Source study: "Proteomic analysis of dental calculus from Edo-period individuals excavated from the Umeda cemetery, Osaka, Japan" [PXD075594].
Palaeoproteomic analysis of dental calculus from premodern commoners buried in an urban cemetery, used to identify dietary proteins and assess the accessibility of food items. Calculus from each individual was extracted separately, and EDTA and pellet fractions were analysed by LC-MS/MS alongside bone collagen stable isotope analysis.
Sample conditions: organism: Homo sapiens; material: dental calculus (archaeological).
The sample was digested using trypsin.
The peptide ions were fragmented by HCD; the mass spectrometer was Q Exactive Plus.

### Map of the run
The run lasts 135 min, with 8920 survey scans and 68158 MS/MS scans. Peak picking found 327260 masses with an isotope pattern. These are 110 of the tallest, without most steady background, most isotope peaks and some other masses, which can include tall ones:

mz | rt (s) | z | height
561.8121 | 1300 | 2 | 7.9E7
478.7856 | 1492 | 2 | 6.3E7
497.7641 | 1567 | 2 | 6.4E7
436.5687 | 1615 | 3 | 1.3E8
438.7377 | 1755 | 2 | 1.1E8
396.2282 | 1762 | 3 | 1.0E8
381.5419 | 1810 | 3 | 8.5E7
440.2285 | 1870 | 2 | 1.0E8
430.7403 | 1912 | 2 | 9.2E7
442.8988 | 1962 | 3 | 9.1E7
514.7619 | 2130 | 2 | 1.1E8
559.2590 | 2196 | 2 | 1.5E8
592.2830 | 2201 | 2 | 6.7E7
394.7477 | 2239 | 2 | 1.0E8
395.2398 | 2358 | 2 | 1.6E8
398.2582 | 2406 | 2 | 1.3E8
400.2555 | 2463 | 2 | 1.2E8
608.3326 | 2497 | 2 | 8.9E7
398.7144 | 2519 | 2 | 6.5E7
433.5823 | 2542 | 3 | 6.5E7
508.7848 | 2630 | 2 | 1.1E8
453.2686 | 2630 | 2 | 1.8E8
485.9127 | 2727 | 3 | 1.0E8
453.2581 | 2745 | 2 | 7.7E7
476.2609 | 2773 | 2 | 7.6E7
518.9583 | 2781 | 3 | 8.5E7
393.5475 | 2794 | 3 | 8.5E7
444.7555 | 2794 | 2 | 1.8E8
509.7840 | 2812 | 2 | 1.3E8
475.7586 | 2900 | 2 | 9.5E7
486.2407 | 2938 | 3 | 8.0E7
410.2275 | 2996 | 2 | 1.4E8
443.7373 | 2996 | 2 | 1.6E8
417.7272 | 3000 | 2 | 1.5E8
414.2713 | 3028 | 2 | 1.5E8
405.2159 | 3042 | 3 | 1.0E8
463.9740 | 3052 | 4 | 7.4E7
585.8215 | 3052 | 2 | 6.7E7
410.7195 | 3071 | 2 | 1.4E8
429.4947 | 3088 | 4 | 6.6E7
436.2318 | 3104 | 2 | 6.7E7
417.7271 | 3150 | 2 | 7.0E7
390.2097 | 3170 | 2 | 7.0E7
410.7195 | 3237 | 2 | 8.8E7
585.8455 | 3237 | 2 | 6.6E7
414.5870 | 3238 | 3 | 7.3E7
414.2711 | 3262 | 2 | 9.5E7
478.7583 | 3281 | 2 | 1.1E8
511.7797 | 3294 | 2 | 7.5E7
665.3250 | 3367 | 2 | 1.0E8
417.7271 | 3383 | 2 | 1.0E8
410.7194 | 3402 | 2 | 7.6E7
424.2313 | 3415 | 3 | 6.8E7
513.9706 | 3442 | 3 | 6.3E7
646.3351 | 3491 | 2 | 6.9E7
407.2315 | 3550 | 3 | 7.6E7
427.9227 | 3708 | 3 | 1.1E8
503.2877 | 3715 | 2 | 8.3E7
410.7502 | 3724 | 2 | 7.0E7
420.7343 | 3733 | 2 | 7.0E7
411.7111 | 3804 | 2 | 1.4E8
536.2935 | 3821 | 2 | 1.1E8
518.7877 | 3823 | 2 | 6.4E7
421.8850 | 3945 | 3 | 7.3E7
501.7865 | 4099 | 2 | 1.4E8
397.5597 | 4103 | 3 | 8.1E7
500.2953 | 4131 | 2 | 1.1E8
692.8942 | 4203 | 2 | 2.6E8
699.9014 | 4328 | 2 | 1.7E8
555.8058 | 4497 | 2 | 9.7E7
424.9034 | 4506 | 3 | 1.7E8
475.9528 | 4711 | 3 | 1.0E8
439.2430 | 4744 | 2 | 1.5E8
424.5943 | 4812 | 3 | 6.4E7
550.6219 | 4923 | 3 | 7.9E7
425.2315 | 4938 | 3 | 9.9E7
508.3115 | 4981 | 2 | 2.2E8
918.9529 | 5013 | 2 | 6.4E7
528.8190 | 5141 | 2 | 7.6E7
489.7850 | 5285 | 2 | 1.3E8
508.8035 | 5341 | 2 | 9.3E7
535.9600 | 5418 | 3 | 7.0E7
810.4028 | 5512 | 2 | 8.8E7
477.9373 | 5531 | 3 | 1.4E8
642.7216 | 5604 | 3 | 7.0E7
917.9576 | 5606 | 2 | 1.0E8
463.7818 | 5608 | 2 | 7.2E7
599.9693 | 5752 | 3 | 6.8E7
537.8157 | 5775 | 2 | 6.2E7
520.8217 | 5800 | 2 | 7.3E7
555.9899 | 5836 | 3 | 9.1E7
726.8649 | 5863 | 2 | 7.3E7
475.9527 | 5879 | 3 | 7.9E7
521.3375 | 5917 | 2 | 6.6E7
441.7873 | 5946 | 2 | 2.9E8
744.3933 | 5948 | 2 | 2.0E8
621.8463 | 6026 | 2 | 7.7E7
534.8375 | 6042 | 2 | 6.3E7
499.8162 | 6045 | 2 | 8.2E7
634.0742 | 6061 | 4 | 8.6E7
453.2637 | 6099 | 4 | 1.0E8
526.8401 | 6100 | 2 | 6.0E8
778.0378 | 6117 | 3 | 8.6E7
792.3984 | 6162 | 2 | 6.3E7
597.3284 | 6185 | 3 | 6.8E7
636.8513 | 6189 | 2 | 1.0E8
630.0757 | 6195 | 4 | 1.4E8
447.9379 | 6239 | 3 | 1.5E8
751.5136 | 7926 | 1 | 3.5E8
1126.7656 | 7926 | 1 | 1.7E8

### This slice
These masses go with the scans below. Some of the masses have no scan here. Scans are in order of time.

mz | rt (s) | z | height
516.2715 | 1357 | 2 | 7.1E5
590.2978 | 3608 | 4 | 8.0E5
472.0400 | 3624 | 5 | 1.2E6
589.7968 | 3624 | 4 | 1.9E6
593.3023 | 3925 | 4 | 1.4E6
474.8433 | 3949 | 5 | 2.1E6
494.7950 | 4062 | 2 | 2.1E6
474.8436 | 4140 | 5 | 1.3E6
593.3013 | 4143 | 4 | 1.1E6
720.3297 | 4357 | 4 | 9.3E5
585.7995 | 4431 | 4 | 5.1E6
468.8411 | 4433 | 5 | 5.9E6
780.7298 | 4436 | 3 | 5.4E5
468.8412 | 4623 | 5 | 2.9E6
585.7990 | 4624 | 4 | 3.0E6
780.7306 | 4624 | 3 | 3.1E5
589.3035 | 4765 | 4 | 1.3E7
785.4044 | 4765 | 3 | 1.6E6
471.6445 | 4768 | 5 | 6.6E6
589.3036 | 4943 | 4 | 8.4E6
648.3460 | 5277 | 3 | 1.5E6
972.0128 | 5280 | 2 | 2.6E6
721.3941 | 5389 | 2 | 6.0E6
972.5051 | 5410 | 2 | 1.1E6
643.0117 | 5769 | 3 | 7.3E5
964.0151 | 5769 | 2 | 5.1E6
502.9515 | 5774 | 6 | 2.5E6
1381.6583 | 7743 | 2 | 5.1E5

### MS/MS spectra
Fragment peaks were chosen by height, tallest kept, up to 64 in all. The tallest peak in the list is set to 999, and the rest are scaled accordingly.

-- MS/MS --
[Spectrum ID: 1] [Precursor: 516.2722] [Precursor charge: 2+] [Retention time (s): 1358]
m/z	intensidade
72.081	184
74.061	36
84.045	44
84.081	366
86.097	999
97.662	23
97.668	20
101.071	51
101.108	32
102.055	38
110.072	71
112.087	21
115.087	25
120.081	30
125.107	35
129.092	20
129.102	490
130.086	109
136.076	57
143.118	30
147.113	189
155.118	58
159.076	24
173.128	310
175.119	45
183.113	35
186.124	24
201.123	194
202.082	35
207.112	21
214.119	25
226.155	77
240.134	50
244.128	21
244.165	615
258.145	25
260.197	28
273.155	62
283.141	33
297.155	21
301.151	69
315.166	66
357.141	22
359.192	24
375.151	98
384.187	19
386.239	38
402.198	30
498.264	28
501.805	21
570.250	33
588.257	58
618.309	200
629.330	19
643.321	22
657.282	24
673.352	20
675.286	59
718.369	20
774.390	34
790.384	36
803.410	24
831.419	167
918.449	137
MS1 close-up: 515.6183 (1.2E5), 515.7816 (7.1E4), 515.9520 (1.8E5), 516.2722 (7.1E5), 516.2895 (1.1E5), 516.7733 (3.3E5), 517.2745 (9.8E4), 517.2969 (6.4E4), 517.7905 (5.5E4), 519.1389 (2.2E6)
Interpreted peaks: 86.10 (Imm-L/I), 244.17 (y(2)+), 129.10 (y(1)-H2O+), 84.08 (Imm-K-NH3), 173.13 (a(2)+), 618.31 (y(6)+), 201.12 (b(2)+), 147.11 (y(1)+), 72.08 (Imm-V), 831.42 (y(9)+), 918.45 (y(10)+), 130.09 (y(1)-NH3+), 375.15 (internal TGTD), 226.16 (y(2)-H2O+), 301.15 (internal SGGV), 315.17 (b(4)+), 240.13 (b(3)-H2O+), 74.06 (Imm-T), 183.11 (b(2)-H2O+), 202.08 (internal SGG), 101.11 (Imm-K), 258.15 (b(3)+), 214.12 (internal GGV), 359.19 (y(3)+), 159.08 (internal TG), 297.16 (b(4)-H2O+), 673.35 (b(8)+)
Plausible peptides:
1) LSGGVTGTDPK [firm]

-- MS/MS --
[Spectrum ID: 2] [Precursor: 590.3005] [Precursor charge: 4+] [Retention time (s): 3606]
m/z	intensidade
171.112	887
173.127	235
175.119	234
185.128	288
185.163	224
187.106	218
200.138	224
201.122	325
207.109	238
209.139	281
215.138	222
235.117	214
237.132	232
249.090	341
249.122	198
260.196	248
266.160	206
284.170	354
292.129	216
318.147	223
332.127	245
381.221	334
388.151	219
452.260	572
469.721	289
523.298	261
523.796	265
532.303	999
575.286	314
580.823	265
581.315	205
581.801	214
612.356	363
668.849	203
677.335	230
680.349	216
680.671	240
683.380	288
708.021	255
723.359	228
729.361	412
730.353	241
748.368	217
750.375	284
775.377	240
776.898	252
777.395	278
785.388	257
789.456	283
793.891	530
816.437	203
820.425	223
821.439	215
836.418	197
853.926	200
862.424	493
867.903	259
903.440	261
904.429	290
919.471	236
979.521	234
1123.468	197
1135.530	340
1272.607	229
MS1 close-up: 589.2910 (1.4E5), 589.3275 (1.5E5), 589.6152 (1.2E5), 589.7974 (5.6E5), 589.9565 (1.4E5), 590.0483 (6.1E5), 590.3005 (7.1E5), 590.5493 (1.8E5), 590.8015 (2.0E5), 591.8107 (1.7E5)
Interpreted peaks: 532.30 (y(9)++), 171.11 (b(2)+), 452.26 (y(4)+), 793.89 (y(14)++), 862.42 (y(15)++), 729.36 (y(19)+++), 284.17 (y(2)+), 381.22 (y(3)+), 575.29 (y(15)+++), 750.38 (y(13)++), 523.80 (y(9)-NH3++), 523.30 (y(9)-H2O++), 785.39 (y(14)-NH3++), 318.15 (b(3)+), 680.35 (y(18)+++), 266.16 (y(2)-H2O+), 668.85 (y(12)++)
Plausible peptides:
1) GIM(+15.99)TTIHSYTGDQRVLDAPHK isolated at M+2 [firm]

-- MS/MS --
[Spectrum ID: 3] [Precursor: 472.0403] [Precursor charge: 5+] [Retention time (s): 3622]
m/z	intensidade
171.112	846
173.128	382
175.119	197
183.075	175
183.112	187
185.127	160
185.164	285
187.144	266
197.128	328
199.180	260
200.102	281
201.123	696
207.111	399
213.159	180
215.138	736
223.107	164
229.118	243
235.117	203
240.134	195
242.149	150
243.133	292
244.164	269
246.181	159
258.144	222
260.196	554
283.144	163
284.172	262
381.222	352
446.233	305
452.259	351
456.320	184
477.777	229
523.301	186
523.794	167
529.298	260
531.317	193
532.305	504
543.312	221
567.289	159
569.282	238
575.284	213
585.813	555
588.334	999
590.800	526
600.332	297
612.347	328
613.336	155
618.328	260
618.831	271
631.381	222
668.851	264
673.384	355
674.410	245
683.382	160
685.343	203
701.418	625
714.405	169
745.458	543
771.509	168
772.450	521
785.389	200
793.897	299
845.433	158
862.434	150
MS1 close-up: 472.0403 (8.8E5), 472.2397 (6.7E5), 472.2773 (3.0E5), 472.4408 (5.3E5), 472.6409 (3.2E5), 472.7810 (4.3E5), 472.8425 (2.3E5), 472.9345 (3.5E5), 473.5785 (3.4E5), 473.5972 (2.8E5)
Interpreted peaks: 171.11 (b(2)+), 532.31 (y(9)++), 381.22 (y(3)+), 452.26 (y(4)+), 446.23 (y(12)+++), 793.90 (y(14)++), 618.83 (y(11)++ 13C), 668.85 (y(12)++), 284.17 (y(2)+), 618.33 (y(11)++), 575.28 (y(15)+++), 785.39 (y(14)-NH3++), 523.30 (y(9)-H2O++), 523.79 (y(9)-NH3++), 567.29 (y(5)+), 862.43 (y(15)++)
Plausible peptides:
1) GIM(+15.99)TTIHSYTGDQRVLDAPHK [firm]

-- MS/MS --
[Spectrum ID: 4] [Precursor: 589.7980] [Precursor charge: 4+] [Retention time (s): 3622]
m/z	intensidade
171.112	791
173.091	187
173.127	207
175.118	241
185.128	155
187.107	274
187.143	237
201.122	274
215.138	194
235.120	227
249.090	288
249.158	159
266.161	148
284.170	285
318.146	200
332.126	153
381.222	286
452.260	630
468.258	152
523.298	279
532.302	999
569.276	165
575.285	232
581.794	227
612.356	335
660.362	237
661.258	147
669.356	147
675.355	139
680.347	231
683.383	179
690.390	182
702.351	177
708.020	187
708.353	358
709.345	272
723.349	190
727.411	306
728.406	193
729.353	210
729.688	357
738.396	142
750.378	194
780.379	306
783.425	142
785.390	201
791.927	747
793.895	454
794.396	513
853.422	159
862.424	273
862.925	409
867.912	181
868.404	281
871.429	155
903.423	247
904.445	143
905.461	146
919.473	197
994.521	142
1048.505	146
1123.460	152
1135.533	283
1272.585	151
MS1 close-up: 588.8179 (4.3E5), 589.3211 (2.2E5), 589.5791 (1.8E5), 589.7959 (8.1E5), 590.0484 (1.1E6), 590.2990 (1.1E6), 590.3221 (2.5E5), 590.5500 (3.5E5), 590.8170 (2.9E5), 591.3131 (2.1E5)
The same neutral mass as scan 3, at another charge and at about the same time. Shared peaks include that scan's b(2)+, y(2)+, y(3)+, y(4)+, y(9)++, y(14)++, y(15)++ and y(15)+++.
Interpreted peaks: 532.30 (y(9)++), 171.11 (b(2)+), 452.26 (y(4)+), 794.40 (y(14)++ 13C), 793.90 (y(14)++), 862.93 (y(15)++ 13C), 729.69 (y(19)+++ 13C), 381.22 (y(3)+), 284.17 (y(2)+), 523.30 (y(9)-H2O++), 862.42 (y(15)++), 575.29 (y(15)+++), 680.35 (y(18)+++), 729.35 (y(19)+++), 318.15 (b(3)+), 750.38 (y(13)++), 853.42 (y(15)-H2O++), 266.16 (y(2)-H2O+)
Plausible peptides:
1) GIM(+15.99)TTIHSYTGDQRVLDAPHK [good]

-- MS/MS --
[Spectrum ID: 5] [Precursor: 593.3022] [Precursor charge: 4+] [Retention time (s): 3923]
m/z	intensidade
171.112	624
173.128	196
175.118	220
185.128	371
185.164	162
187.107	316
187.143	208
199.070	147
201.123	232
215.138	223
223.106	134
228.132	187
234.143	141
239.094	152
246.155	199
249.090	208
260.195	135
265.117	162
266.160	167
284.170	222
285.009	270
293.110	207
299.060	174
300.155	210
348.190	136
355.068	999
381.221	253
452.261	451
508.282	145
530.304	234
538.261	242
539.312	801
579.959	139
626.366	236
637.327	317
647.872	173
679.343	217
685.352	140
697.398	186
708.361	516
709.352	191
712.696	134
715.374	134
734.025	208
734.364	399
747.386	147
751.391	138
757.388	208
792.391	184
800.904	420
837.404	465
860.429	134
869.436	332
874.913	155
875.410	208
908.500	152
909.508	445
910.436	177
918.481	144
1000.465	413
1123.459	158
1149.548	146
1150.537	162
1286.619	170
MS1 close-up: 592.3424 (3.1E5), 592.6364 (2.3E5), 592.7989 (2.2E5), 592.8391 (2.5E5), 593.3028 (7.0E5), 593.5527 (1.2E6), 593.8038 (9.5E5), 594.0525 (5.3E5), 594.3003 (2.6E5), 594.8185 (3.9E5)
Interpreted peaks: 539.31 (y(9)++), 171.11 (b(2)+), 452.26 (y(4)+), 800.90 (y(14)++), 734.36 (y(19)+++ 13C), 869.44 (y(15)++), 381.22 (y(3)+), 530.30 (y(9)-H2O++), 284.17 (y(2)+), 757.39 (y(13)++), 734.03 (y(19)+++), 792.39 (y(14)-NH3++), 266.16 (y(2)-H2O+), 579.96 (y(15)+++), 860.43 (y(15)-H2O++)
Plausible peptides:
1) GIM(+15.99)TTIHSYTGDQRVLD(+14.02)APHK [speculative]
2) GIM(+15.99)TTIHSYTGDQR(+14.02)VLDAPHK [speculative]
Same sequence; the site is what is uncertain.

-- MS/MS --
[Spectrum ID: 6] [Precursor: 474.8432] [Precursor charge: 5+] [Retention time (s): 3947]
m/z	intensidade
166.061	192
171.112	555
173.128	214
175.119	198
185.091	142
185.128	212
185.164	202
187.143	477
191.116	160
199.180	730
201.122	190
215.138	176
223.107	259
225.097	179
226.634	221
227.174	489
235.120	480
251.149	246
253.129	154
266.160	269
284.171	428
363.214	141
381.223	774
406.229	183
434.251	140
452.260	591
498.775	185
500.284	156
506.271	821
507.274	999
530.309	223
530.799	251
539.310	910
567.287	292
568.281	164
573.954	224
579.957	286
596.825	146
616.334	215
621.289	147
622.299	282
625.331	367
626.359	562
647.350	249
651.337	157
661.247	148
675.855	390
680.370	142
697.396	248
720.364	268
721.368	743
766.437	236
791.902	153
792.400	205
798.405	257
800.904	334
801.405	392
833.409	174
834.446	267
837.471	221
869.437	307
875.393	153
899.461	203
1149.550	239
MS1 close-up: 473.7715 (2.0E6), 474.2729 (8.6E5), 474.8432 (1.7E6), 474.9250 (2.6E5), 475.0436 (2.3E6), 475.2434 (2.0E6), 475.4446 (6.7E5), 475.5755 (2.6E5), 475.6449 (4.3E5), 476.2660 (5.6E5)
Compared with scan 3, this peptide measures about 14.01 Da heavier. The peaks in common include scan 3's b(2)+, y(2)+, y(3)+, y(4)+ and y(5)+. Moved by the same mass, divided by the ion's charge: that scan's y(9)++ to 539.31, y(11)++ to 625.33, y(12)++ to 675.86, y(14)++ to 800.90, y(15)++ to 869.44.
Interpreted peaks: 539.31 (y(9)++), 381.22 (y(3)+), 452.26 (y(4)+), 171.11 (b(2)+), 284.17 (y(2)+), 801.41 (y(14)++ 13C), 675.86 (y(12)++), 625.33 (y(11)++), 800.90 (y(14)++), 869.44 (y(15)++), 567.29 (y(5)+), 579.96 (y(15)+++), 266.16 (y(2)-H2O+), 530.80 (y(9)-NH3++), 530.31 (y(9)-H2O++), 226.63 (y(4)++), 616.33 (y(11)-H2O++), 792.40 (y(14)-NH3++), 191.12 (y(3)++), 651.34 (y(17)+++), 791.90 (y(14)-H2O++), 596.83 (y(10)++), 680.37 (y(6)+), 363.21 (y(3)-H2O+), 434.25 (y(4)-H2O+)
Plausible peptides:
1) GIM(+15.99)TTIHSYTGDQR(+14.02)VLDAPHK [fair]

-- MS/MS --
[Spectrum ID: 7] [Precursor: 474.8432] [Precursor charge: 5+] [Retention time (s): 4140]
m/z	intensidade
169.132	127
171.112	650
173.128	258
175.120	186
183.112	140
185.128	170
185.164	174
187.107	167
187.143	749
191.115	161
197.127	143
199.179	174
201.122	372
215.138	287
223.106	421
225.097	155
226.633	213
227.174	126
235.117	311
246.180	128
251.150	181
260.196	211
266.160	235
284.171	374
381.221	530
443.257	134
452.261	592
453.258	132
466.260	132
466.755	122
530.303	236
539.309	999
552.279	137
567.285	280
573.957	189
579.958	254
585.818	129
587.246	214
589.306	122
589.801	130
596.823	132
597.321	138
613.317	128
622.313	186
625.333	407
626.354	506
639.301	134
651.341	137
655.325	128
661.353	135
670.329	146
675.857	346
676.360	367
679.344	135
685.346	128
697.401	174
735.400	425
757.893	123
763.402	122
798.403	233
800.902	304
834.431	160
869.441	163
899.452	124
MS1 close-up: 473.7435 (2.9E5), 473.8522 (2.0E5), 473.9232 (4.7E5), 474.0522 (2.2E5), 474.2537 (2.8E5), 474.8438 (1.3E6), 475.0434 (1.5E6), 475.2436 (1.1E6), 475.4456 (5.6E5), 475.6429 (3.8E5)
Relative to scan 3, this peptide measures about 14.01 Da heavier. The peaks in common include that scan's b(2)+, y(2)+, y(3)+, y(4)+ and y(5)+. Shifted by that mass, divided by the ion's charge: scan 3's y(9)++ to 539.31, y(11)++ to 625.33, y(12)++ to 675.86, y(14)++ to 800.90, y(15)++ to 869.44.
Interpreted peaks: 539.31 (y(9)++), 171.11 (b(2)+), 452.26 (y(4)+), 381.22 (y(3)+), 625.33 (y(11)++), 284.17 (y(2)+), 676.36 (y(12)++ 13C), 675.86 (y(12)++), 800.90 (y(14)++), 567.29 (y(5)+), 579.96 (y(15)+++), 530.30 (y(9)-H2O++), 266.16 (y(2)-H2O+), 226.63 (y(4)++), 869.44 (y(15)++), 191.12 (y(3)++), 597.32 (y(10)++ 13C), 651.34 (y(17)+++), 596.82 (y(10)++)
Plausible peptides:
1) GIM(+15.99)TTIHSYTGDQR(+14.02)VLDAPHK [fair]
2) GIM(+15.99)TTIHSYTGDQRVLD(+14.02)APHK [speculative]
Same sequence; the site is what is uncertain.

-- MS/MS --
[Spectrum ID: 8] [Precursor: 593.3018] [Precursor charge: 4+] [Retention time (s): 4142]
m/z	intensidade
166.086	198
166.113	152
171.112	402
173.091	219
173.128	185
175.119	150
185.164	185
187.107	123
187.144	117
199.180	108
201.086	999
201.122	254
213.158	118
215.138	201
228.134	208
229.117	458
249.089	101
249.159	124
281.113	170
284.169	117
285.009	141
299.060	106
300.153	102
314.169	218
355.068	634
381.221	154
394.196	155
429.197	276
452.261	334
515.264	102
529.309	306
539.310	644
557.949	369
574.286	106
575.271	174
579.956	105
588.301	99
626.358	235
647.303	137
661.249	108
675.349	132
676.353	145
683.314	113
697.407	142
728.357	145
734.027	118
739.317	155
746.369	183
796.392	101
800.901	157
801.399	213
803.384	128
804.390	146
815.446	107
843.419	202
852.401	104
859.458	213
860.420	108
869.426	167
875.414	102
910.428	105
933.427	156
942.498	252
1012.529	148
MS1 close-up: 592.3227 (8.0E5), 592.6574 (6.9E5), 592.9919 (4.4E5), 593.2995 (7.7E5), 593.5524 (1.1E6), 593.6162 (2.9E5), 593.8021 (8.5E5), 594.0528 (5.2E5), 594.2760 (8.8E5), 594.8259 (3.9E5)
Interpreted peaks: 539.31 (y(9)++), 171.11 (b(2)+), 452.26 (y(4)+), 314.17 (internal LD(+14.02)A), 801.40 (y(14)++ 13C), 869.43 (y(15)++), 800.90 (y(14)++), 381.22 (y(3)+), 734.03 (y(19)+++), 284.17 (y(2)+), 860.42 (y(15)-H2O++), 579.96 (y(15)+++), 588.30 (y(10)-NH3++)
Plausible peptides:
1) GIM(+15.99)TTIHSYTGDQRVLD(+14.02)APHK [speculative]
2) GIM(+15.99)TTIHSYTGDQR(+14.02)VLDAPHK [speculative]
Same sequence; the site is what is uncertain.

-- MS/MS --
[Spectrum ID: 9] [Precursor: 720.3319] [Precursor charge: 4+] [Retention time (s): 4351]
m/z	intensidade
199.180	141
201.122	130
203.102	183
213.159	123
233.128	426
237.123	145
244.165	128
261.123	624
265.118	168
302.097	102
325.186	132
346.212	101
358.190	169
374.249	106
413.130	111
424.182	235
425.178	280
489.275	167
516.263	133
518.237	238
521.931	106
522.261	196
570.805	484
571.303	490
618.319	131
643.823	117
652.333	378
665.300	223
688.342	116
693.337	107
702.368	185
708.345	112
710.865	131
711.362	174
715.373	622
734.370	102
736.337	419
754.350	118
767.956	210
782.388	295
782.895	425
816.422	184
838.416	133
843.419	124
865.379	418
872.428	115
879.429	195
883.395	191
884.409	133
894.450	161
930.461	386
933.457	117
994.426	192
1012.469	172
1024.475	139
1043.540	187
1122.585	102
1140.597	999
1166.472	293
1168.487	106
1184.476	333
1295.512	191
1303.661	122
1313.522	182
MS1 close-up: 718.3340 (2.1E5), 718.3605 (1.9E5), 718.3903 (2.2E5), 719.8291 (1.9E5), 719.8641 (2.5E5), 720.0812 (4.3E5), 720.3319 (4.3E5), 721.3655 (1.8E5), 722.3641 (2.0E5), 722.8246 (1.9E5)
Interpreted peaks: 1140.60 (y(10)+), 261.12 (internal PY), 715.37 (y(6)+), 571.30 (y(10)++ 13C), 570.81 (y(10)++), 233.13 (internal PY-CO), 782.90 (y(13)++ 13C), 736.34 (b(6)-H2O+), 865.38 (b(7)-H2O+), 930.46 (y(8)+), 652.33 (y(11)++), 1184.48 (b(10)+), 782.39 (y(13)++), 1166.47 (b(10)-H2O+), 518.24 (b(4)-H2O+), 424.18 (internal PYY), 665.30 (y(17)+++), 522.26 (y(13)+++ 13C), 994.43 (b(8)-H2O+), 883.40 (b(7)+), 1295.51 (b(11)-H2O+), 1043.54 (y(9)+), 816.42 (y(7)+), 1313.52 (b(11)+), 358.19 (y(6)++), 265.12 (a(2)+), 489.28 (y(4)+), 325.19 (internal PIN), 618.32 (y(5)+), 201.12 (y(2)-NH3+), 1303.66 (y(11)+), 754.35 (b(6)+), 643.82 (y(11)-NH3++), 521.93 (y(13)+++), 374.25 (y(3)+), 302.10 (internal EGD), 1122.59 (y(10)-H2O+)
Plausible peptides:
1) EYSRFAEEGDEPYYPINTPEDRAK isolated at M+2 [firm]

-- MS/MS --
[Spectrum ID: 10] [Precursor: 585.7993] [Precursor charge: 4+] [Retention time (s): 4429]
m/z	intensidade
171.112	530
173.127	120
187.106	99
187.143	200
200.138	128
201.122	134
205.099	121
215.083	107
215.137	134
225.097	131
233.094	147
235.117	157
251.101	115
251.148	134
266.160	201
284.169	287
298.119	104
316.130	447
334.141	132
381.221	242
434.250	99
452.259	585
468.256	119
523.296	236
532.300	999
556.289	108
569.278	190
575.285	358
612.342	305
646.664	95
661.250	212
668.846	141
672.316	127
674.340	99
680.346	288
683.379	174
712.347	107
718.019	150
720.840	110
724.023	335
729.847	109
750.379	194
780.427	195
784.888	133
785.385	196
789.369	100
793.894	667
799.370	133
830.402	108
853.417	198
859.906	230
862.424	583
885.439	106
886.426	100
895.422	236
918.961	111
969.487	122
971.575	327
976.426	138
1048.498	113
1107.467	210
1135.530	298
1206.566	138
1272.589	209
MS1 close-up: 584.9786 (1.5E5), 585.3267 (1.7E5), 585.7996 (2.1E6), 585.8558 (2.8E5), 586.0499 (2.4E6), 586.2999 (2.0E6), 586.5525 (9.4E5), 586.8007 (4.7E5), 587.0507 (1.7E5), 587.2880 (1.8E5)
Against scan 4, this peptide measures about 15.99 Da lighter. Recurring here: scan 4's y(3)+, y(4)+, y(9)++, y(13)++, y(14)++, y(15)++, y(15)+++ and y(18)+++. Shifted by that mass, divided by the ion's charge: scan 4's y(19)+++ to 724.02.
Interpreted peaks: 532.30 (y(9)++), 793.89 (y(14)++), 452.26 (y(4)+), 862.42 (y(15)++), 171.11 (b(2)+), 316.13 (internal MTT-H2O), 575.29 (y(15)+++), 724.02 (y(19)+++), 680.35 (y(18)+++), 284.17 (y(2)+), 381.22 (y(3)+), 523.30 (y(9)-H2O++), 266.16 (y(2)-H2O+), 187.14 (internal TI-CO), 853.42 (y(15)-H2O++), 785.39 (y(14)-NH3++), 750.38 (y(13)++), 235.12 (internal PH), 233.09 (internal MT), 668.85 (y(12)++), 215.14 (internal TI), 251.15 (internal IH), 784.89 (y(14)-H2O++), 334.14 (internal MTT), 225.10 (internal HS), 969.49 (y(17)++), 205.10 (internal MT-CO), 251.10 (internal SY), 918.96 (y(16)++), 215.08 (internal MT-H2O), 434.25 (y(4)-H2O+), 646.66 (y(17)+++)
Plausible peptides:
1) GIMTTIHSYTGDQRVLDAPHK [firm]

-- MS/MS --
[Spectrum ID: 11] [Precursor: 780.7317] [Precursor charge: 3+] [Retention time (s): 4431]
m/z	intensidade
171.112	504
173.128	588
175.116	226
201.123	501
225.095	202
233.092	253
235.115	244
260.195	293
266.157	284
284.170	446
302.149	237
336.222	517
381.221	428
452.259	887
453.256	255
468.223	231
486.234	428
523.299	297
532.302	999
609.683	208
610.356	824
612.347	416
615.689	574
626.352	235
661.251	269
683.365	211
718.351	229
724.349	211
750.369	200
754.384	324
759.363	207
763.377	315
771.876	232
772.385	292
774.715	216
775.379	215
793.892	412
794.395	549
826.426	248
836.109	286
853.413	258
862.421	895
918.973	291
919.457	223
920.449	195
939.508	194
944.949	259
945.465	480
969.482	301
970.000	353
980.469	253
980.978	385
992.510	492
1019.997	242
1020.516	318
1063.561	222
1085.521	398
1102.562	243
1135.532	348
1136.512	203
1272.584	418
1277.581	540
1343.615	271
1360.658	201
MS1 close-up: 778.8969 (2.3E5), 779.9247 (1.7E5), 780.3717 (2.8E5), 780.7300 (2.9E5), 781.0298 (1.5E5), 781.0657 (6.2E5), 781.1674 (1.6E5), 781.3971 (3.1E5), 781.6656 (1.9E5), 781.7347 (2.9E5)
The same neutral mass as scan 10, at another charge and at about the same time. Recurring here: that scan's y(3)+, y(4)+, y(9)++, y(13)++, y(14)++, y(15)++, y(16)++ and y(17)++.
Interpreted peaks: 532.30 (y(9)++), 862.42 (y(15)++), 452.26 (y(4)+), 794.40 (y(14)++ 13C), 1277.58 (b(12)+), 171.11 (b(2)+), 284.17 (y(2)+), 486.23 (b(5)-H2O+), 381.22 (y(3)+), 793.89 (y(14)++), 1085.52 (y(19)++), 980.98 (b(18)++ 13C), 754.38 (b(7)+), 969.48 (y(17)++), 523.30 (y(9)-H2O++), 918.97 (y(16)++), 266.16 (y(2)-H2O+), 944.95 (b(17)++), 853.41 (y(15)-H2O++), 233.09 (internal MT), 980.47 (b(18)++), 235.12 (internal PH), 1020.00 (b(19)-H2O++), 302.15 (b(3)+), 774.72 (precursor-H2O+++), 225.10 (internal HS), 750.37 (y(13)++)
Plausible peptides:
1) GIMTTIHSYTGDQRVLDAPHK [firm]

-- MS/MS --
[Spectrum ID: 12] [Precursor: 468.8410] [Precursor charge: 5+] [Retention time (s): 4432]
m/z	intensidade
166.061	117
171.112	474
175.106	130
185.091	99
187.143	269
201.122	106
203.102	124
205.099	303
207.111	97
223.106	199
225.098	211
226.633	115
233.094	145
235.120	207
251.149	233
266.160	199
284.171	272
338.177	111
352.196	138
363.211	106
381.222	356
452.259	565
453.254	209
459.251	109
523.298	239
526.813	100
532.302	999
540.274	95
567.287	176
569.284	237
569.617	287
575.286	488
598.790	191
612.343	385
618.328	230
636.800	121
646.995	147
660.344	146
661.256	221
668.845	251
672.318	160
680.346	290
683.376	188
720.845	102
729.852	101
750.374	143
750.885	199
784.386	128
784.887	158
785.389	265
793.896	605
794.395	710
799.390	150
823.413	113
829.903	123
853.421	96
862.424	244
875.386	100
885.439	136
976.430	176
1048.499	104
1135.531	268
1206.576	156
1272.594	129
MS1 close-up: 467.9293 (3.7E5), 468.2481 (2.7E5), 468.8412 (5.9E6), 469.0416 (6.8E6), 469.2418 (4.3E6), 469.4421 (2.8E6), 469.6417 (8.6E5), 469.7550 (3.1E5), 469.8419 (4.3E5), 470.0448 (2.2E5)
Same neutral mass as scan 10, in a different charge state and at about the same time. Shared peaks include that scan's y(4)+, y(9)++, y(12)++, y(13)++, y(14)++, y(15)++, y(15)+++ and y(18)+++.
Interpreted peaks: 532.30 (y(9)++), 794.40 (y(14)++ 13C), 793.90 (y(14)++), 452.26 (y(4)+), 575.29 (y(15)+++), 171.11 (b(2)+), 381.22 (y(3)+), 205.10 (internal MT-CO), 680.35 (y(18)+++), 284.17 (y(2)+), 785.39 (y(14)-NH3++), 668.85 (y(12)++), 862.42 (y(15)++), 523.30 (y(9)-H2O++), 251.15 (internal IH), 618.33 (y(11)++), 225.10 (internal HS), 266.16 (y(2)-H2O+), 567.29 (y(5)+), 784.89 (y(14)-H2O++), 233.09 (internal MT), 750.37 (y(13)++), 352.20 (internal TIH), 175.11 (internal TT-CO), 203.10 (internal TT), 226.63 (y(4)++), 823.41 (b(8)-H2O+), 363.21 (y(3)-H2O+), 185.09 (internal TT-H2O), 853.42 (y(15)-H2O++)
Plausible peptides:
1) GIMTTIHSYTGDQRVLDAPHK [firm]

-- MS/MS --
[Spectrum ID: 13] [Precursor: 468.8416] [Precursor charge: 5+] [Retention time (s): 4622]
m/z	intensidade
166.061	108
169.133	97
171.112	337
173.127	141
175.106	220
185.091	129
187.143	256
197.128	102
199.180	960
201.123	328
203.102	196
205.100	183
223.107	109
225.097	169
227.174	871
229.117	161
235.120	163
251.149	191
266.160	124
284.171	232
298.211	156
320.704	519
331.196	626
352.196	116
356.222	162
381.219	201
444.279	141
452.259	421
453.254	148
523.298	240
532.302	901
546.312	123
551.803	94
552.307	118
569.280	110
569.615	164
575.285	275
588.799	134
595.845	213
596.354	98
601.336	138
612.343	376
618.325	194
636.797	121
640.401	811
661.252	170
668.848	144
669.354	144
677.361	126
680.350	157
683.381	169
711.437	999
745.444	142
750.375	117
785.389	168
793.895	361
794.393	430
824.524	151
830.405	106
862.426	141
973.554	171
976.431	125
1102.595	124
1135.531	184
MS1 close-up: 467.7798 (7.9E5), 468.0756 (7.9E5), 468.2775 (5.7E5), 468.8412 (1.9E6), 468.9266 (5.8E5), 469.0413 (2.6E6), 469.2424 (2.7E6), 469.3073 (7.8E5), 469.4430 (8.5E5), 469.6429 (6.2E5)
The same neutral mass as scan 11, at another charge, but 3 min later. The peaks in common include scan 11's b(2)+, y(2)+, y(3)+, y(4)+, y(9)++, y(13)++, y(14)++ and y(15)++.
Interpreted peaks: 532.30 (y(9)++), 794.39 (y(14)++ 13C), 452.26 (y(4)+), 793.90 (y(14)++), 171.11 (b(2)+), 575.29 (y(15)+++), 523.30 (y(9)-H2O++), 284.17 (y(2)+), 381.22 (y(3)+), 618.33 (y(11)++), 785.39 (y(14)-NH3++), 680.35 (y(18)+++), 668.85 (y(12)++), 669.35 (y(12)++ 13C), 862.43 (y(15)++), 266.16 (y(2)-H2O+), 750.38 (y(13)++), 352.20 (internal TIH)
Plausible peptides:
1) GIMTTIHSYTGDQRVLDAPHK [firm]

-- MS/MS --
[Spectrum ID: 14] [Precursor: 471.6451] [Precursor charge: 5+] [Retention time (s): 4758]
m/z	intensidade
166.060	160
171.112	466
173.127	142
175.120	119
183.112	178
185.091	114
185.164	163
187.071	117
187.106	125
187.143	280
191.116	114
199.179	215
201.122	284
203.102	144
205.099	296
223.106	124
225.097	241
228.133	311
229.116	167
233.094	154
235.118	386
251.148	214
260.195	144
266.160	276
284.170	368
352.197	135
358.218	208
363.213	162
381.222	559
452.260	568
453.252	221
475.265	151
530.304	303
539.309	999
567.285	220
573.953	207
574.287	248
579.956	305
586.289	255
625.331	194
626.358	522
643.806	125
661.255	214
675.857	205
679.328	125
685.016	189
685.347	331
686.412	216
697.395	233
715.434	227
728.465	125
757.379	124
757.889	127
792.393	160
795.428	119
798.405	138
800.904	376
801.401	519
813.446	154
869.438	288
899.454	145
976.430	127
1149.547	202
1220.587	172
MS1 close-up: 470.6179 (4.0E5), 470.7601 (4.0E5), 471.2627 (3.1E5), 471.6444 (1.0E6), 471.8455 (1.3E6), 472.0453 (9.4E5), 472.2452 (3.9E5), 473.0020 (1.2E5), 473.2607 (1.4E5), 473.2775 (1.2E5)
Compared with scan 11, the neutral mass is about 14.02 Da heavier. Recurring here: that scan's b(2)+, y(2)+, y(3)+ and y(4)+. Shifted by that mass, divided by the ion's charge: scan 11's y(9)++ to 539.31, y(14)++ to 800.90, y(15)++ to 869.44.
Interpreted peaks: 539.31 (y(9)++), 452.26 (y(4)+), 381.22 (y(3)+), 801.40 (y(14)++ 13C), 171.11 (b(2)+), 800.90 (y(14)++), 284.17 (y(2)+), 685.35 (y(18)+++ 13C), 579.96 (y(15)+++), 530.30 (y(9)-H2O++), 869.44 (y(15)++), 266.16 (y(2)-H2O+), 567.29 (y(5)+), 675.86 (y(12)++), 625.33 (y(11)++), 685.02 (y(18)+++), 363.21 (y(3)-H2O+), 792.39 (y(14)-NH3++), 352.20 (internal TIH), 191.12 (y(3)++)
Plausible peptides:
1) GIMTTIHSYTGDQR(+14.02)VLDAPHK [fair]

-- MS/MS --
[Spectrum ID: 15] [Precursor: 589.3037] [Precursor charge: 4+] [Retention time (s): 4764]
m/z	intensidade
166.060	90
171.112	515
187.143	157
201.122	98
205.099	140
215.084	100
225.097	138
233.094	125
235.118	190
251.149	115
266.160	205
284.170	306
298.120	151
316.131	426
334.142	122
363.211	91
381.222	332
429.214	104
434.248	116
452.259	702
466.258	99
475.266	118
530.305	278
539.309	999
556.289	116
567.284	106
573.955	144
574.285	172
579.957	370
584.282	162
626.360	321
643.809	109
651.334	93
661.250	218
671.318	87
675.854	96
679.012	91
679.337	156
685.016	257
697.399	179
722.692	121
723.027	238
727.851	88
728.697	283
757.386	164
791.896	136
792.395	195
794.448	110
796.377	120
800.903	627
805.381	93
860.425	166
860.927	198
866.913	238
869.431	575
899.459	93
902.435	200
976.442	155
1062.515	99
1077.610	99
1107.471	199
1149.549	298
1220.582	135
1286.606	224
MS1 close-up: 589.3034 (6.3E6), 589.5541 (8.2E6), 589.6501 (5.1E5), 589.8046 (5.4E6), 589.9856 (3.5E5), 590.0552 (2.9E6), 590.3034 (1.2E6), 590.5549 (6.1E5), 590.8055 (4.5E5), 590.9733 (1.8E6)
Relative to scan 11, the neutral mass is about 14.01 Da heavier. Shared peaks include that scan's b(2)+, y(2)+, y(3)+ and y(4)+. Shifted by that mass, divided by the ion's charge: that scan's y(9)++ to 539.31, y(13)++ to 757.39, y(14)++ to 800.90, y(15)++ to 869.43.
Interpreted peaks: 539.31 (y(9)++), 452.26 (y(4)+), 800.90 (y(14)++), 869.43 (y(15)++), 171.11 (b(2)+), 316.13 (internal MTT-H2O), 579.96 (y(15)+++), 381.22 (y(3)+), 284.17 (y(2)+), 728.70 (y(19)+++), 530.31 (y(9)-H2O++), 685.02 (y(18)+++), 266.16 (y(2)-H2O+), 860.93 (y(15)-NH3++), 792.40 (y(14)-NH3++), 235.12 (internal PH), 860.43 (y(15)-H2O++), 757.39 (y(13)++), 205.10 (internal MT-CO), 225.10 (internal HS), 791.90 (y(14)-H2O++), 233.09 (internal MT), 334.14 (internal MTT), 434.25 (y(4)-H2O+), 251.15 (internal IH), 567.28 (y(5)+), 215.08 (internal MT-H2O), 1077.61 (y(9)+), 675.85 (y(12)++), 651.33 (y(17)+++), 363.21 (y(3)-H2O+)
Plausible peptides:
1) GIMTTIHSYTGDQR(+14.02)VLDAPHK [fair]
2) GIMTTIHSYTGDQRVLD(+14.02)APHK [speculative]
Same sequence; the site is what is uncertain.

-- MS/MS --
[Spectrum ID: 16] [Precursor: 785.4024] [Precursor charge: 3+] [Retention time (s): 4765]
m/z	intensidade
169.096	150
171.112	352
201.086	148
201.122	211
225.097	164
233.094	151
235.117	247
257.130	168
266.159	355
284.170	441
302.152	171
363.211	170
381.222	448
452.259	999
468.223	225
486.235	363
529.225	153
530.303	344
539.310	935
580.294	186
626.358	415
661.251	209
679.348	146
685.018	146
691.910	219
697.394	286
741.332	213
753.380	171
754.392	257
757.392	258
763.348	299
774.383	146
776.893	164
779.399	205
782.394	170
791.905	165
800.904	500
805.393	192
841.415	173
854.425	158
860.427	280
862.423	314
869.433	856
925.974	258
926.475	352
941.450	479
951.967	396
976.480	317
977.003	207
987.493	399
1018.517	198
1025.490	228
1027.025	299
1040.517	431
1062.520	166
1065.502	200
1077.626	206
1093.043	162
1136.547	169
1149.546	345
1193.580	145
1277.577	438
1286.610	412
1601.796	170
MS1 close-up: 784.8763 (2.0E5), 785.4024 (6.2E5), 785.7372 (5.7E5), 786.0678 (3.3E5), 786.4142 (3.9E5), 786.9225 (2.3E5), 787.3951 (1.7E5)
Interpreted peaks: none made
Plausible peptides: unknown

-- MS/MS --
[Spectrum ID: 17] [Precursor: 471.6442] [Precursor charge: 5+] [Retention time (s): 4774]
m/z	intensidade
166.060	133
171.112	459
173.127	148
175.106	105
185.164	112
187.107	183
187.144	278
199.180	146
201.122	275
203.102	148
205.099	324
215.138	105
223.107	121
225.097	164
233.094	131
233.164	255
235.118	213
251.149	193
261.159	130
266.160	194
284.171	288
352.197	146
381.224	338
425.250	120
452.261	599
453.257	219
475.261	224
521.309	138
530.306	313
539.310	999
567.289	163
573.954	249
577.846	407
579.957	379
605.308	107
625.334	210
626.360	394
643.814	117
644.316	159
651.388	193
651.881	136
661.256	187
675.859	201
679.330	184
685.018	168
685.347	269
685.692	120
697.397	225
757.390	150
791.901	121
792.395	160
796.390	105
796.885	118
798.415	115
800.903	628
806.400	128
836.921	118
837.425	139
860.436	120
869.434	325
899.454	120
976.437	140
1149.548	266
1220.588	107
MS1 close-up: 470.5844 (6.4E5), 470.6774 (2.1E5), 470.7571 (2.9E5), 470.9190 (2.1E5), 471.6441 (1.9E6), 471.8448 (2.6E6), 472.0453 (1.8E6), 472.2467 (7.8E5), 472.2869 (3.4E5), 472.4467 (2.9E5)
Relative to scan 11, this peptide measures about 14.01 Da heavier. Shared peaks include scan 11's b(2)+, y(2)+, y(3)+ and y(4)+. Moved by the same mass, divided by the ion's charge: scan 11's y(9)++ to 539.31, y(13)++ to 757.39, y(14)++ to 800.90, y(15)++ to 869.43.
Interpreted peaks: 539.31 (y(9)++), 800.90 (y(14)++), 452.26 (y(4)+), 171.11 (b(2)+), 579.96 (y(15)+++), 381.22 (y(3)+), 869.43 (y(15)++), 205.10 (internal MT-CO), 530.31 (y(9)-H2O++), 284.17 (y(2)+), 187.14 (internal TI-CO), 685.35 (y(18)+++ 13C), 235.12 (internal PH), 625.33 (y(11)++), 675.86 (y(12)++), 266.16 (y(2)-H2O+), 251.15 (internal IH), 685.02 (y(18)+++), 225.10 (internal HS), 567.29 (y(5)+), 792.40 (y(14)-NH3++), 757.39 (y(13)++), 203.10 (internal TT), 352.20 (internal TIH), 233.09 (internal MT), 791.90 (y(14)-H2O++), 860.44 (y(15)-H2O++), 215.14 (internal TI), 175.11 (internal TT-CO)
Plausible peptides:
1) GIMTTIHSYTGDQR(+14.02)VLDAPHK [fair]
2) GIMTTIHSYTGDQRVLD(+14.02)APHK [speculative]
Same sequence; the site is what is uncertain.

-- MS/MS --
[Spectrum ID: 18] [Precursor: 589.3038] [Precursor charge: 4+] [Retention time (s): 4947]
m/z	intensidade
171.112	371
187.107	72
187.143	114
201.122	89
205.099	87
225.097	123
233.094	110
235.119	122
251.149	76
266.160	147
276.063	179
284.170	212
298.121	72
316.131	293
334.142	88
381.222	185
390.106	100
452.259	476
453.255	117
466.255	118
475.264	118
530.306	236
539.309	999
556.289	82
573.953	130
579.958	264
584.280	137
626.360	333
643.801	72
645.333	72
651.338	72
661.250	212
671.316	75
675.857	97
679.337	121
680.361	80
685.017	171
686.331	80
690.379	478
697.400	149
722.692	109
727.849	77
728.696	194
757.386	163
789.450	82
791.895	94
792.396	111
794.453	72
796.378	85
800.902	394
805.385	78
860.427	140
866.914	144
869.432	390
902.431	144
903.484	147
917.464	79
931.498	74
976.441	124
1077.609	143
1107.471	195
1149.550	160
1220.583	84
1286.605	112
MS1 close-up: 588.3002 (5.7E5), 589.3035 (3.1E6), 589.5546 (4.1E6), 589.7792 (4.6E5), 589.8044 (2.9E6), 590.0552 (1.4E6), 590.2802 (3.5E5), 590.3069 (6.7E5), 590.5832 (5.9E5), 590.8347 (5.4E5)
Relative to scan 11, the neutral mass is about 14.01 Da heavier. The peaks in common include that scan's b(2)+, y(2)+, y(3)+ and y(4)+. Moved by the same mass, divided by the ion's charge: scan 11's y(9)++ to 539.31, y(13)++ to 757.39, y(14)++ to 800.90, y(15)++ to 869.43.
Interpreted peaks: 539.31 (y(9)++), 452.26 (y(4)+), 800.90 (y(14)++), 869.43 (y(15)++), 171.11 (b(2)+), 316.13 (internal MTT-H2O), 579.96 (y(15)+++), 530.31 (y(9)-H2O++), 284.17 (y(2)+), 728.70 (y(19)+++), 381.22 (y(3)+), 685.02 (y(18)+++), 757.39 (y(13)++), 266.16 (y(2)-H2O+), 1077.61 (y(9)+), 860.43 (y(15)-H2O++), 225.10 (internal HS), 235.12 (internal PH), 792.40 (y(14)-NH3++), 233.09 (internal MT), 675.86 (y(12)++), 791.90 (y(14)-H2O++), 334.14 (internal MTT), 205.10 (internal MT-CO), 917.46 (y(16)-NH3++), 251.15 (internal IH), 651.34 (y(17)+++)
Plausible peptides:
1) GIMTTIHSYTGDQR(+14.02)VLDAPHK [tentative]
2) GIMTTIHSYTGDQRVLD(+14.02)APHK [speculative]
Same sequence; the site is what is uncertain.

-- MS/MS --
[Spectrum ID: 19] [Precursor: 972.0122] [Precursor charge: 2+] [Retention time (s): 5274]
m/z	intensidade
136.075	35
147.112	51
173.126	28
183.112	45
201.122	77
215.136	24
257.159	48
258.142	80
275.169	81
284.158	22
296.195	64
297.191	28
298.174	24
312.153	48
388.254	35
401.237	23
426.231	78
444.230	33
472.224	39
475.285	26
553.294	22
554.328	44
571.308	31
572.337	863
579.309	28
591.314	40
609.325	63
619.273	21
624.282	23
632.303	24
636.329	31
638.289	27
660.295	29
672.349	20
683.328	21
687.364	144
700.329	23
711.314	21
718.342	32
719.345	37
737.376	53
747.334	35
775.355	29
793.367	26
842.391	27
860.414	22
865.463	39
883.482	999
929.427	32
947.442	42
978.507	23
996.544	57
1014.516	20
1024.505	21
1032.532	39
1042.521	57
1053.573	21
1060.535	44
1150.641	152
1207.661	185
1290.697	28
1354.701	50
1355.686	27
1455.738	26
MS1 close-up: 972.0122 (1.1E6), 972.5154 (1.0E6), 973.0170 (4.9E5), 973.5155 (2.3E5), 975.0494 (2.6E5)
Interpreted peaks: 883.48 (y(8)+), 572.34 (y(5)+), 1207.66 (y(12)+), 1150.64 (y(11)+), 687.36 (y(6)+), 275.17 (y(2)+), 258.14 (y(2)-NH3+), 426.23 (internal PSIQ), 201.12 (b(2)+), 296.20 (b(3)-H2O+), 609.33 (internal PVDPSI), 1042.52 (b(11)-H2O+), 147.11 (y(1)+), 1354.70 (y(13)+), 257.16 (y(2)-H2O+), 312.15 (internal PVD), 183.11 (b(2)-H2O+), 554.33 (y(5)-H2O+), 1060.54 (b(11)+), 947.44 (b(10)+), 1032.53 (a(11)+), 388.25 (y(3)+), 718.34 (b(7)-H2O+), 929.43 (b(10)-H2O+), 571.31 (b(6)-H2O+), 775.36 (b(8)-H2O+), 173.13 (a(2)+), 1290.70 (y(13)-CH4SO+), 579.31 (internal PGIPVD), 475.29 (y(4)+), 1455.74 (y(14)+), 793.37 (b(8)+), 298.17 (internal PSI), 215.14 (internal TL), 401.24 (b(4)+), 672.35 (b(7)-CH4SO+)
Plausible peptides:
1) VTLSSTM(+15.99)GPGIPVDPSIQK [firm]

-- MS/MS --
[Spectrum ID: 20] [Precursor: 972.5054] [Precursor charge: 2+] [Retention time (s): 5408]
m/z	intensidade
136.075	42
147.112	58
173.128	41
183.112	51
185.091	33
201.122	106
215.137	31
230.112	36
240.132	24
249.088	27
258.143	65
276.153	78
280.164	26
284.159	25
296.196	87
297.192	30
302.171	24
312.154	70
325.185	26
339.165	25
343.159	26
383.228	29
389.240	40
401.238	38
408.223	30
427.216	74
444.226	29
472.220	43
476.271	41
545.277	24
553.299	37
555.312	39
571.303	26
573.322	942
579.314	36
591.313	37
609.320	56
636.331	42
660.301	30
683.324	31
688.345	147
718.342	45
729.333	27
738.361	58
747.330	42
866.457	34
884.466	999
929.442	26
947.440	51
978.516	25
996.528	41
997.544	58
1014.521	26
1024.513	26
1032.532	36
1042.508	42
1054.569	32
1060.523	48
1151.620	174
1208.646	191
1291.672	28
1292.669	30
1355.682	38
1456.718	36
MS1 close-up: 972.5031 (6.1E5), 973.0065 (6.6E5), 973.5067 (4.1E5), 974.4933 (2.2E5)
Relative to scan 19, this peptide measures about 0.99 Da heavier. The peaks in common include scan 19's b(2)+, b(4)+, b(10)+, b(11)+ and y(1)+. Shifted by that mass: that scan's y(2)+ to 276.15, y(3)+ to 389.24, y(4)+ to 476.27, y(5)+ to 573.32, y(6)+ to 688.35.
Interpreted peaks: 884.47 (y(8)+), 573.32 (y(5)+), 1208.65 (y(12)+), 1151.62 (y(11)+), 688.35 (y(6)+), 201.12 (b(2)+), 296.20 (b(3)-H2O+), 276.15 (y(2)+), 427.22 (internal PSIQ(+0.98)), 312.15 (internal PVD), 258.14 (y(2)-H2O+), 147.11 (y(1)+), 997.54 (y(9)+), 609.32 (internal PVDPSI), 183.11 (b(2)-H2O+), 947.44 (b(10)+), 1060.52 (b(11)+), 718.34 (b(7)-H2O+), 1042.51 (b(11)-H2O+), 173.13 (a(2)+), 996.53 (b(11)-CH4SO+), 476.27 (y(4)+), 389.24 (y(3)+), 555.31 (y(5)-H2O+), 401.24 (b(4)+), 1355.68 (y(13)+), 1032.53 (a(11)+), 1456.72 (y(14)+), 866.46 (y(8)-H2O+), 185.09 (internal PS), 1054.57 (y(10)+), 215.14 (internal TL), 1292.67 (y(13)-CH4SO+ 13C), 383.23 (b(4)-H2O+), 1291.67 (y(13)-CH4SO+), 249.09 (internal TM(+15.99)), 929.44 (b(10)-H2O+), 325.19 (internal GPGI), 571.30 (b(6)-H2O+), 284.16 (internal TLS-H2O), 302.17 (internal TLS)
Plausible peptides:
1) VTLSSTM(+15.99)GPGIPVDPSIQ(+0.98)K [firm]

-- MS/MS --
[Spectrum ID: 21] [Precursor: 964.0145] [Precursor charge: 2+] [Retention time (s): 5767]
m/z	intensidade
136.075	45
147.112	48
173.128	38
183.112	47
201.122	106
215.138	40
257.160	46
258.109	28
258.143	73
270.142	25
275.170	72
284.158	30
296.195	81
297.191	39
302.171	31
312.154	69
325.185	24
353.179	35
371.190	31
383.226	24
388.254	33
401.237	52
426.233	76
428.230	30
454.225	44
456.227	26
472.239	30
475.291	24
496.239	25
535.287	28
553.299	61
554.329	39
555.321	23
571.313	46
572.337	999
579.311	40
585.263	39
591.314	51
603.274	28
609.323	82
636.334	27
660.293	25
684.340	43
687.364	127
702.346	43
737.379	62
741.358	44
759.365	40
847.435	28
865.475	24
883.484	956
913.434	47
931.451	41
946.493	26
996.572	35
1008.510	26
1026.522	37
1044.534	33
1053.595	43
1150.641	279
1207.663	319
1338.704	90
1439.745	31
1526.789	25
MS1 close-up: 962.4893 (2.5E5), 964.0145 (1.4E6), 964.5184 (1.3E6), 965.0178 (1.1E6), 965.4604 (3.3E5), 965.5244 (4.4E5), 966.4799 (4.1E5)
Relative to scan 19, the neutral mass is about 16.00 Da lighter. The peaks in common include that scan's y(1)+, y(2)+, y(3)+, y(5)+, y(6)+, y(8)+, y(11)+ and y(12)+. Moved by the same mass: scan 19's b(10)+ to 931.45, b(11)+ to 1044.53, y(13)+ to 1338.70, y(14)+ to 1439.75.
Interpreted peaks: 572.34 (y(5)+), 883.48 (y(8)+), 1207.66 (y(12)+), 1150.64 (y(11)+), 687.36 (y(6)+), 201.12 (b(2)+), 1338.70 (y(13)+), 609.32 (internal PVDPSI), 296.20 (b(3)-H2O+), 426.23 (internal PSIQ), 258.14 (y(2)-NH3+), 275.17 (y(2)+), 312.15 (internal PVD), 401.24 (b(4)+), 147.11 (y(1)+), 913.43 (b(10)-H2O+), 183.11 (b(2)-H2O+), 257.16 (y(2)-H2O+), 702.35 (b(7)-H2O+), 1053.60 (y(10)+), 931.45 (b(10)+), 579.31 (internal PGIPVD), 759.37 (b(8)-H2O+), 215.14 (internal TL), 554.33 (y(5)-H2O+), 173.13 (a(2)+), 1026.52 (b(11)-H2O+), 996.57 (y(9)+), 388.25 (y(3)+), 1044.53 (b(11)+), 1439.75 (y(14)+), 302.17 (internal TLS), 284.16 (internal TLS-H2O), 1526.79 (y(15)+), 496.24 (internal PVDPS), 865.48 (y(8)-H2O+), 325.19 (internal GPGI), 383.23 (b(4)-H2O+)
Plausible peptides:
1) VTLSSTMGPGIPVDPSIQK [firm]

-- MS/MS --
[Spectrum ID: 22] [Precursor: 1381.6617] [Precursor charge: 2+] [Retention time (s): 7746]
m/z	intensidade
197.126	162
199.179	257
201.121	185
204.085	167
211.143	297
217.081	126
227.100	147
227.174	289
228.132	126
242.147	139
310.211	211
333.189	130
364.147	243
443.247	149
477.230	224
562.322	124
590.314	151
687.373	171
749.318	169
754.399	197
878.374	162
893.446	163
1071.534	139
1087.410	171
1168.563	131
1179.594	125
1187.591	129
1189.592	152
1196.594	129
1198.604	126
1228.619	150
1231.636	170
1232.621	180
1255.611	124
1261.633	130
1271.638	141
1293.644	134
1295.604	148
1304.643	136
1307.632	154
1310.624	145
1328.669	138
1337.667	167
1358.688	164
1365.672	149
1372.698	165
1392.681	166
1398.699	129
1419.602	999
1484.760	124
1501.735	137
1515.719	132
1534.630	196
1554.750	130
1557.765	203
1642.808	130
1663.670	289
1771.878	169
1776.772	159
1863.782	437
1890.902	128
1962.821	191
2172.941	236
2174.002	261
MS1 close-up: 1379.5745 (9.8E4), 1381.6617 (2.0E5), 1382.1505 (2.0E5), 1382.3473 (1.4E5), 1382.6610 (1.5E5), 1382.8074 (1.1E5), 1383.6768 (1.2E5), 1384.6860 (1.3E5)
Interpreted peaks: 1419.60 (y(11)+), 1863.78 (y(15)+), 227.17 (b(2)+), 1663.67 (y(13)+), 199.18 (a(2)+), 364.15 (internal TDF), 477.23 (internal ITDF), 310.21 (b(3)-H2O+), 1534.63 (y(12)+), 1962.82 (y(16)+), 687.37 (b(6)+), 749.32 (y(5)+), 878.37 (y(6)+), 1776.77 (y(14)+), 590.31 (b(5)+), 443.25 (b(4)+), 333.19 (y(2)+), 562.32 (a(5)+)
Plausible peptides:
1) LITDFPIVSIEDPLSEDEWDDWK [firm]

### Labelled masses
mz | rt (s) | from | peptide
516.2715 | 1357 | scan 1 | LSGGVTGTDPK
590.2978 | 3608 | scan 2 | GIM(+15.99)TTIHSYTGDQRVLDAPHK isolated at M+2
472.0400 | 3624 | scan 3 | GIM(+15.99)TTIHSYTGDQRVLDAPHK
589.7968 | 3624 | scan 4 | GIM(+15.99)TTIHSYTGDQRVLDAPHK
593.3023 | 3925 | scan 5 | GIM(+15.99)TTIHSYTGDQRVLD(+14.02)APHK (only a guess)
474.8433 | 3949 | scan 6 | GIM(+15.99)TTIHSYTGDQR(+14.02)VLDAPHK (uncertain)
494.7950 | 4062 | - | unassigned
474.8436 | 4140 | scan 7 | GIM(+15.99)TTIHSYTGDQR(+14.02)VLDAPHK (uncertain)
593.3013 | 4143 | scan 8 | GIM(+15.99)TTIHSYTGDQRVLD(+14.02)APHK (only a guess)
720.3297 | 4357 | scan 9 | EYSRFAEEGDEPYYPINTPEDRAK isolated at M+2
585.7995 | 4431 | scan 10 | GIMTTIHSYTGDQRVLDAPHK
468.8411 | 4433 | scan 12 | GIMTTIHSYTGDQRVLDAPHK
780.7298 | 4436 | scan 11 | GIMTTIHSYTGDQRVLDAPHK
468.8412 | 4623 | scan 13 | GIMTTIHSYTGDQRVLDAPHK
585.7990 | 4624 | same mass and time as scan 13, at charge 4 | GIMTTIHSYTGDQRVLDAPHK
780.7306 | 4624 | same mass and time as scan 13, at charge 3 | GIMTTIHSYTGDQRVLDAPHK
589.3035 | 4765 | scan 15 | GIMTTIHSYTGDQR(+14.02)VLDAPHK (site uncertain)
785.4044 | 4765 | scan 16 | unassigned
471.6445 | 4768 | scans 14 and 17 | GIMTTIHSYTGDQR(+14.02)VLDAPHK (uncertain)
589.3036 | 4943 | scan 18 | GIMTTIHSYTGDQR(+14.02)VLDAPHK (site uncertain)
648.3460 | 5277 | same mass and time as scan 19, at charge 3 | VTLSSTM(+15.99)GPGIPVDPSIQK
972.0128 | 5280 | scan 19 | VTLSSTM(+15.99)GPGIPVDPSIQK
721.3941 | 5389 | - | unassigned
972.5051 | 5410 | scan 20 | VTLSSTM(+15.99)GPGIPVDPSIQ(+0.98)K
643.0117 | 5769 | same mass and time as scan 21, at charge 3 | VTLSSTMGPGIPVDPSIQK
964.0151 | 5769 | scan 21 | VTLSSTMGPGIPVDPSIQK
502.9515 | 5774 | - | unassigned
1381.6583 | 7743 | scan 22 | LITDFPIVSIEDPLSEDEWDDWK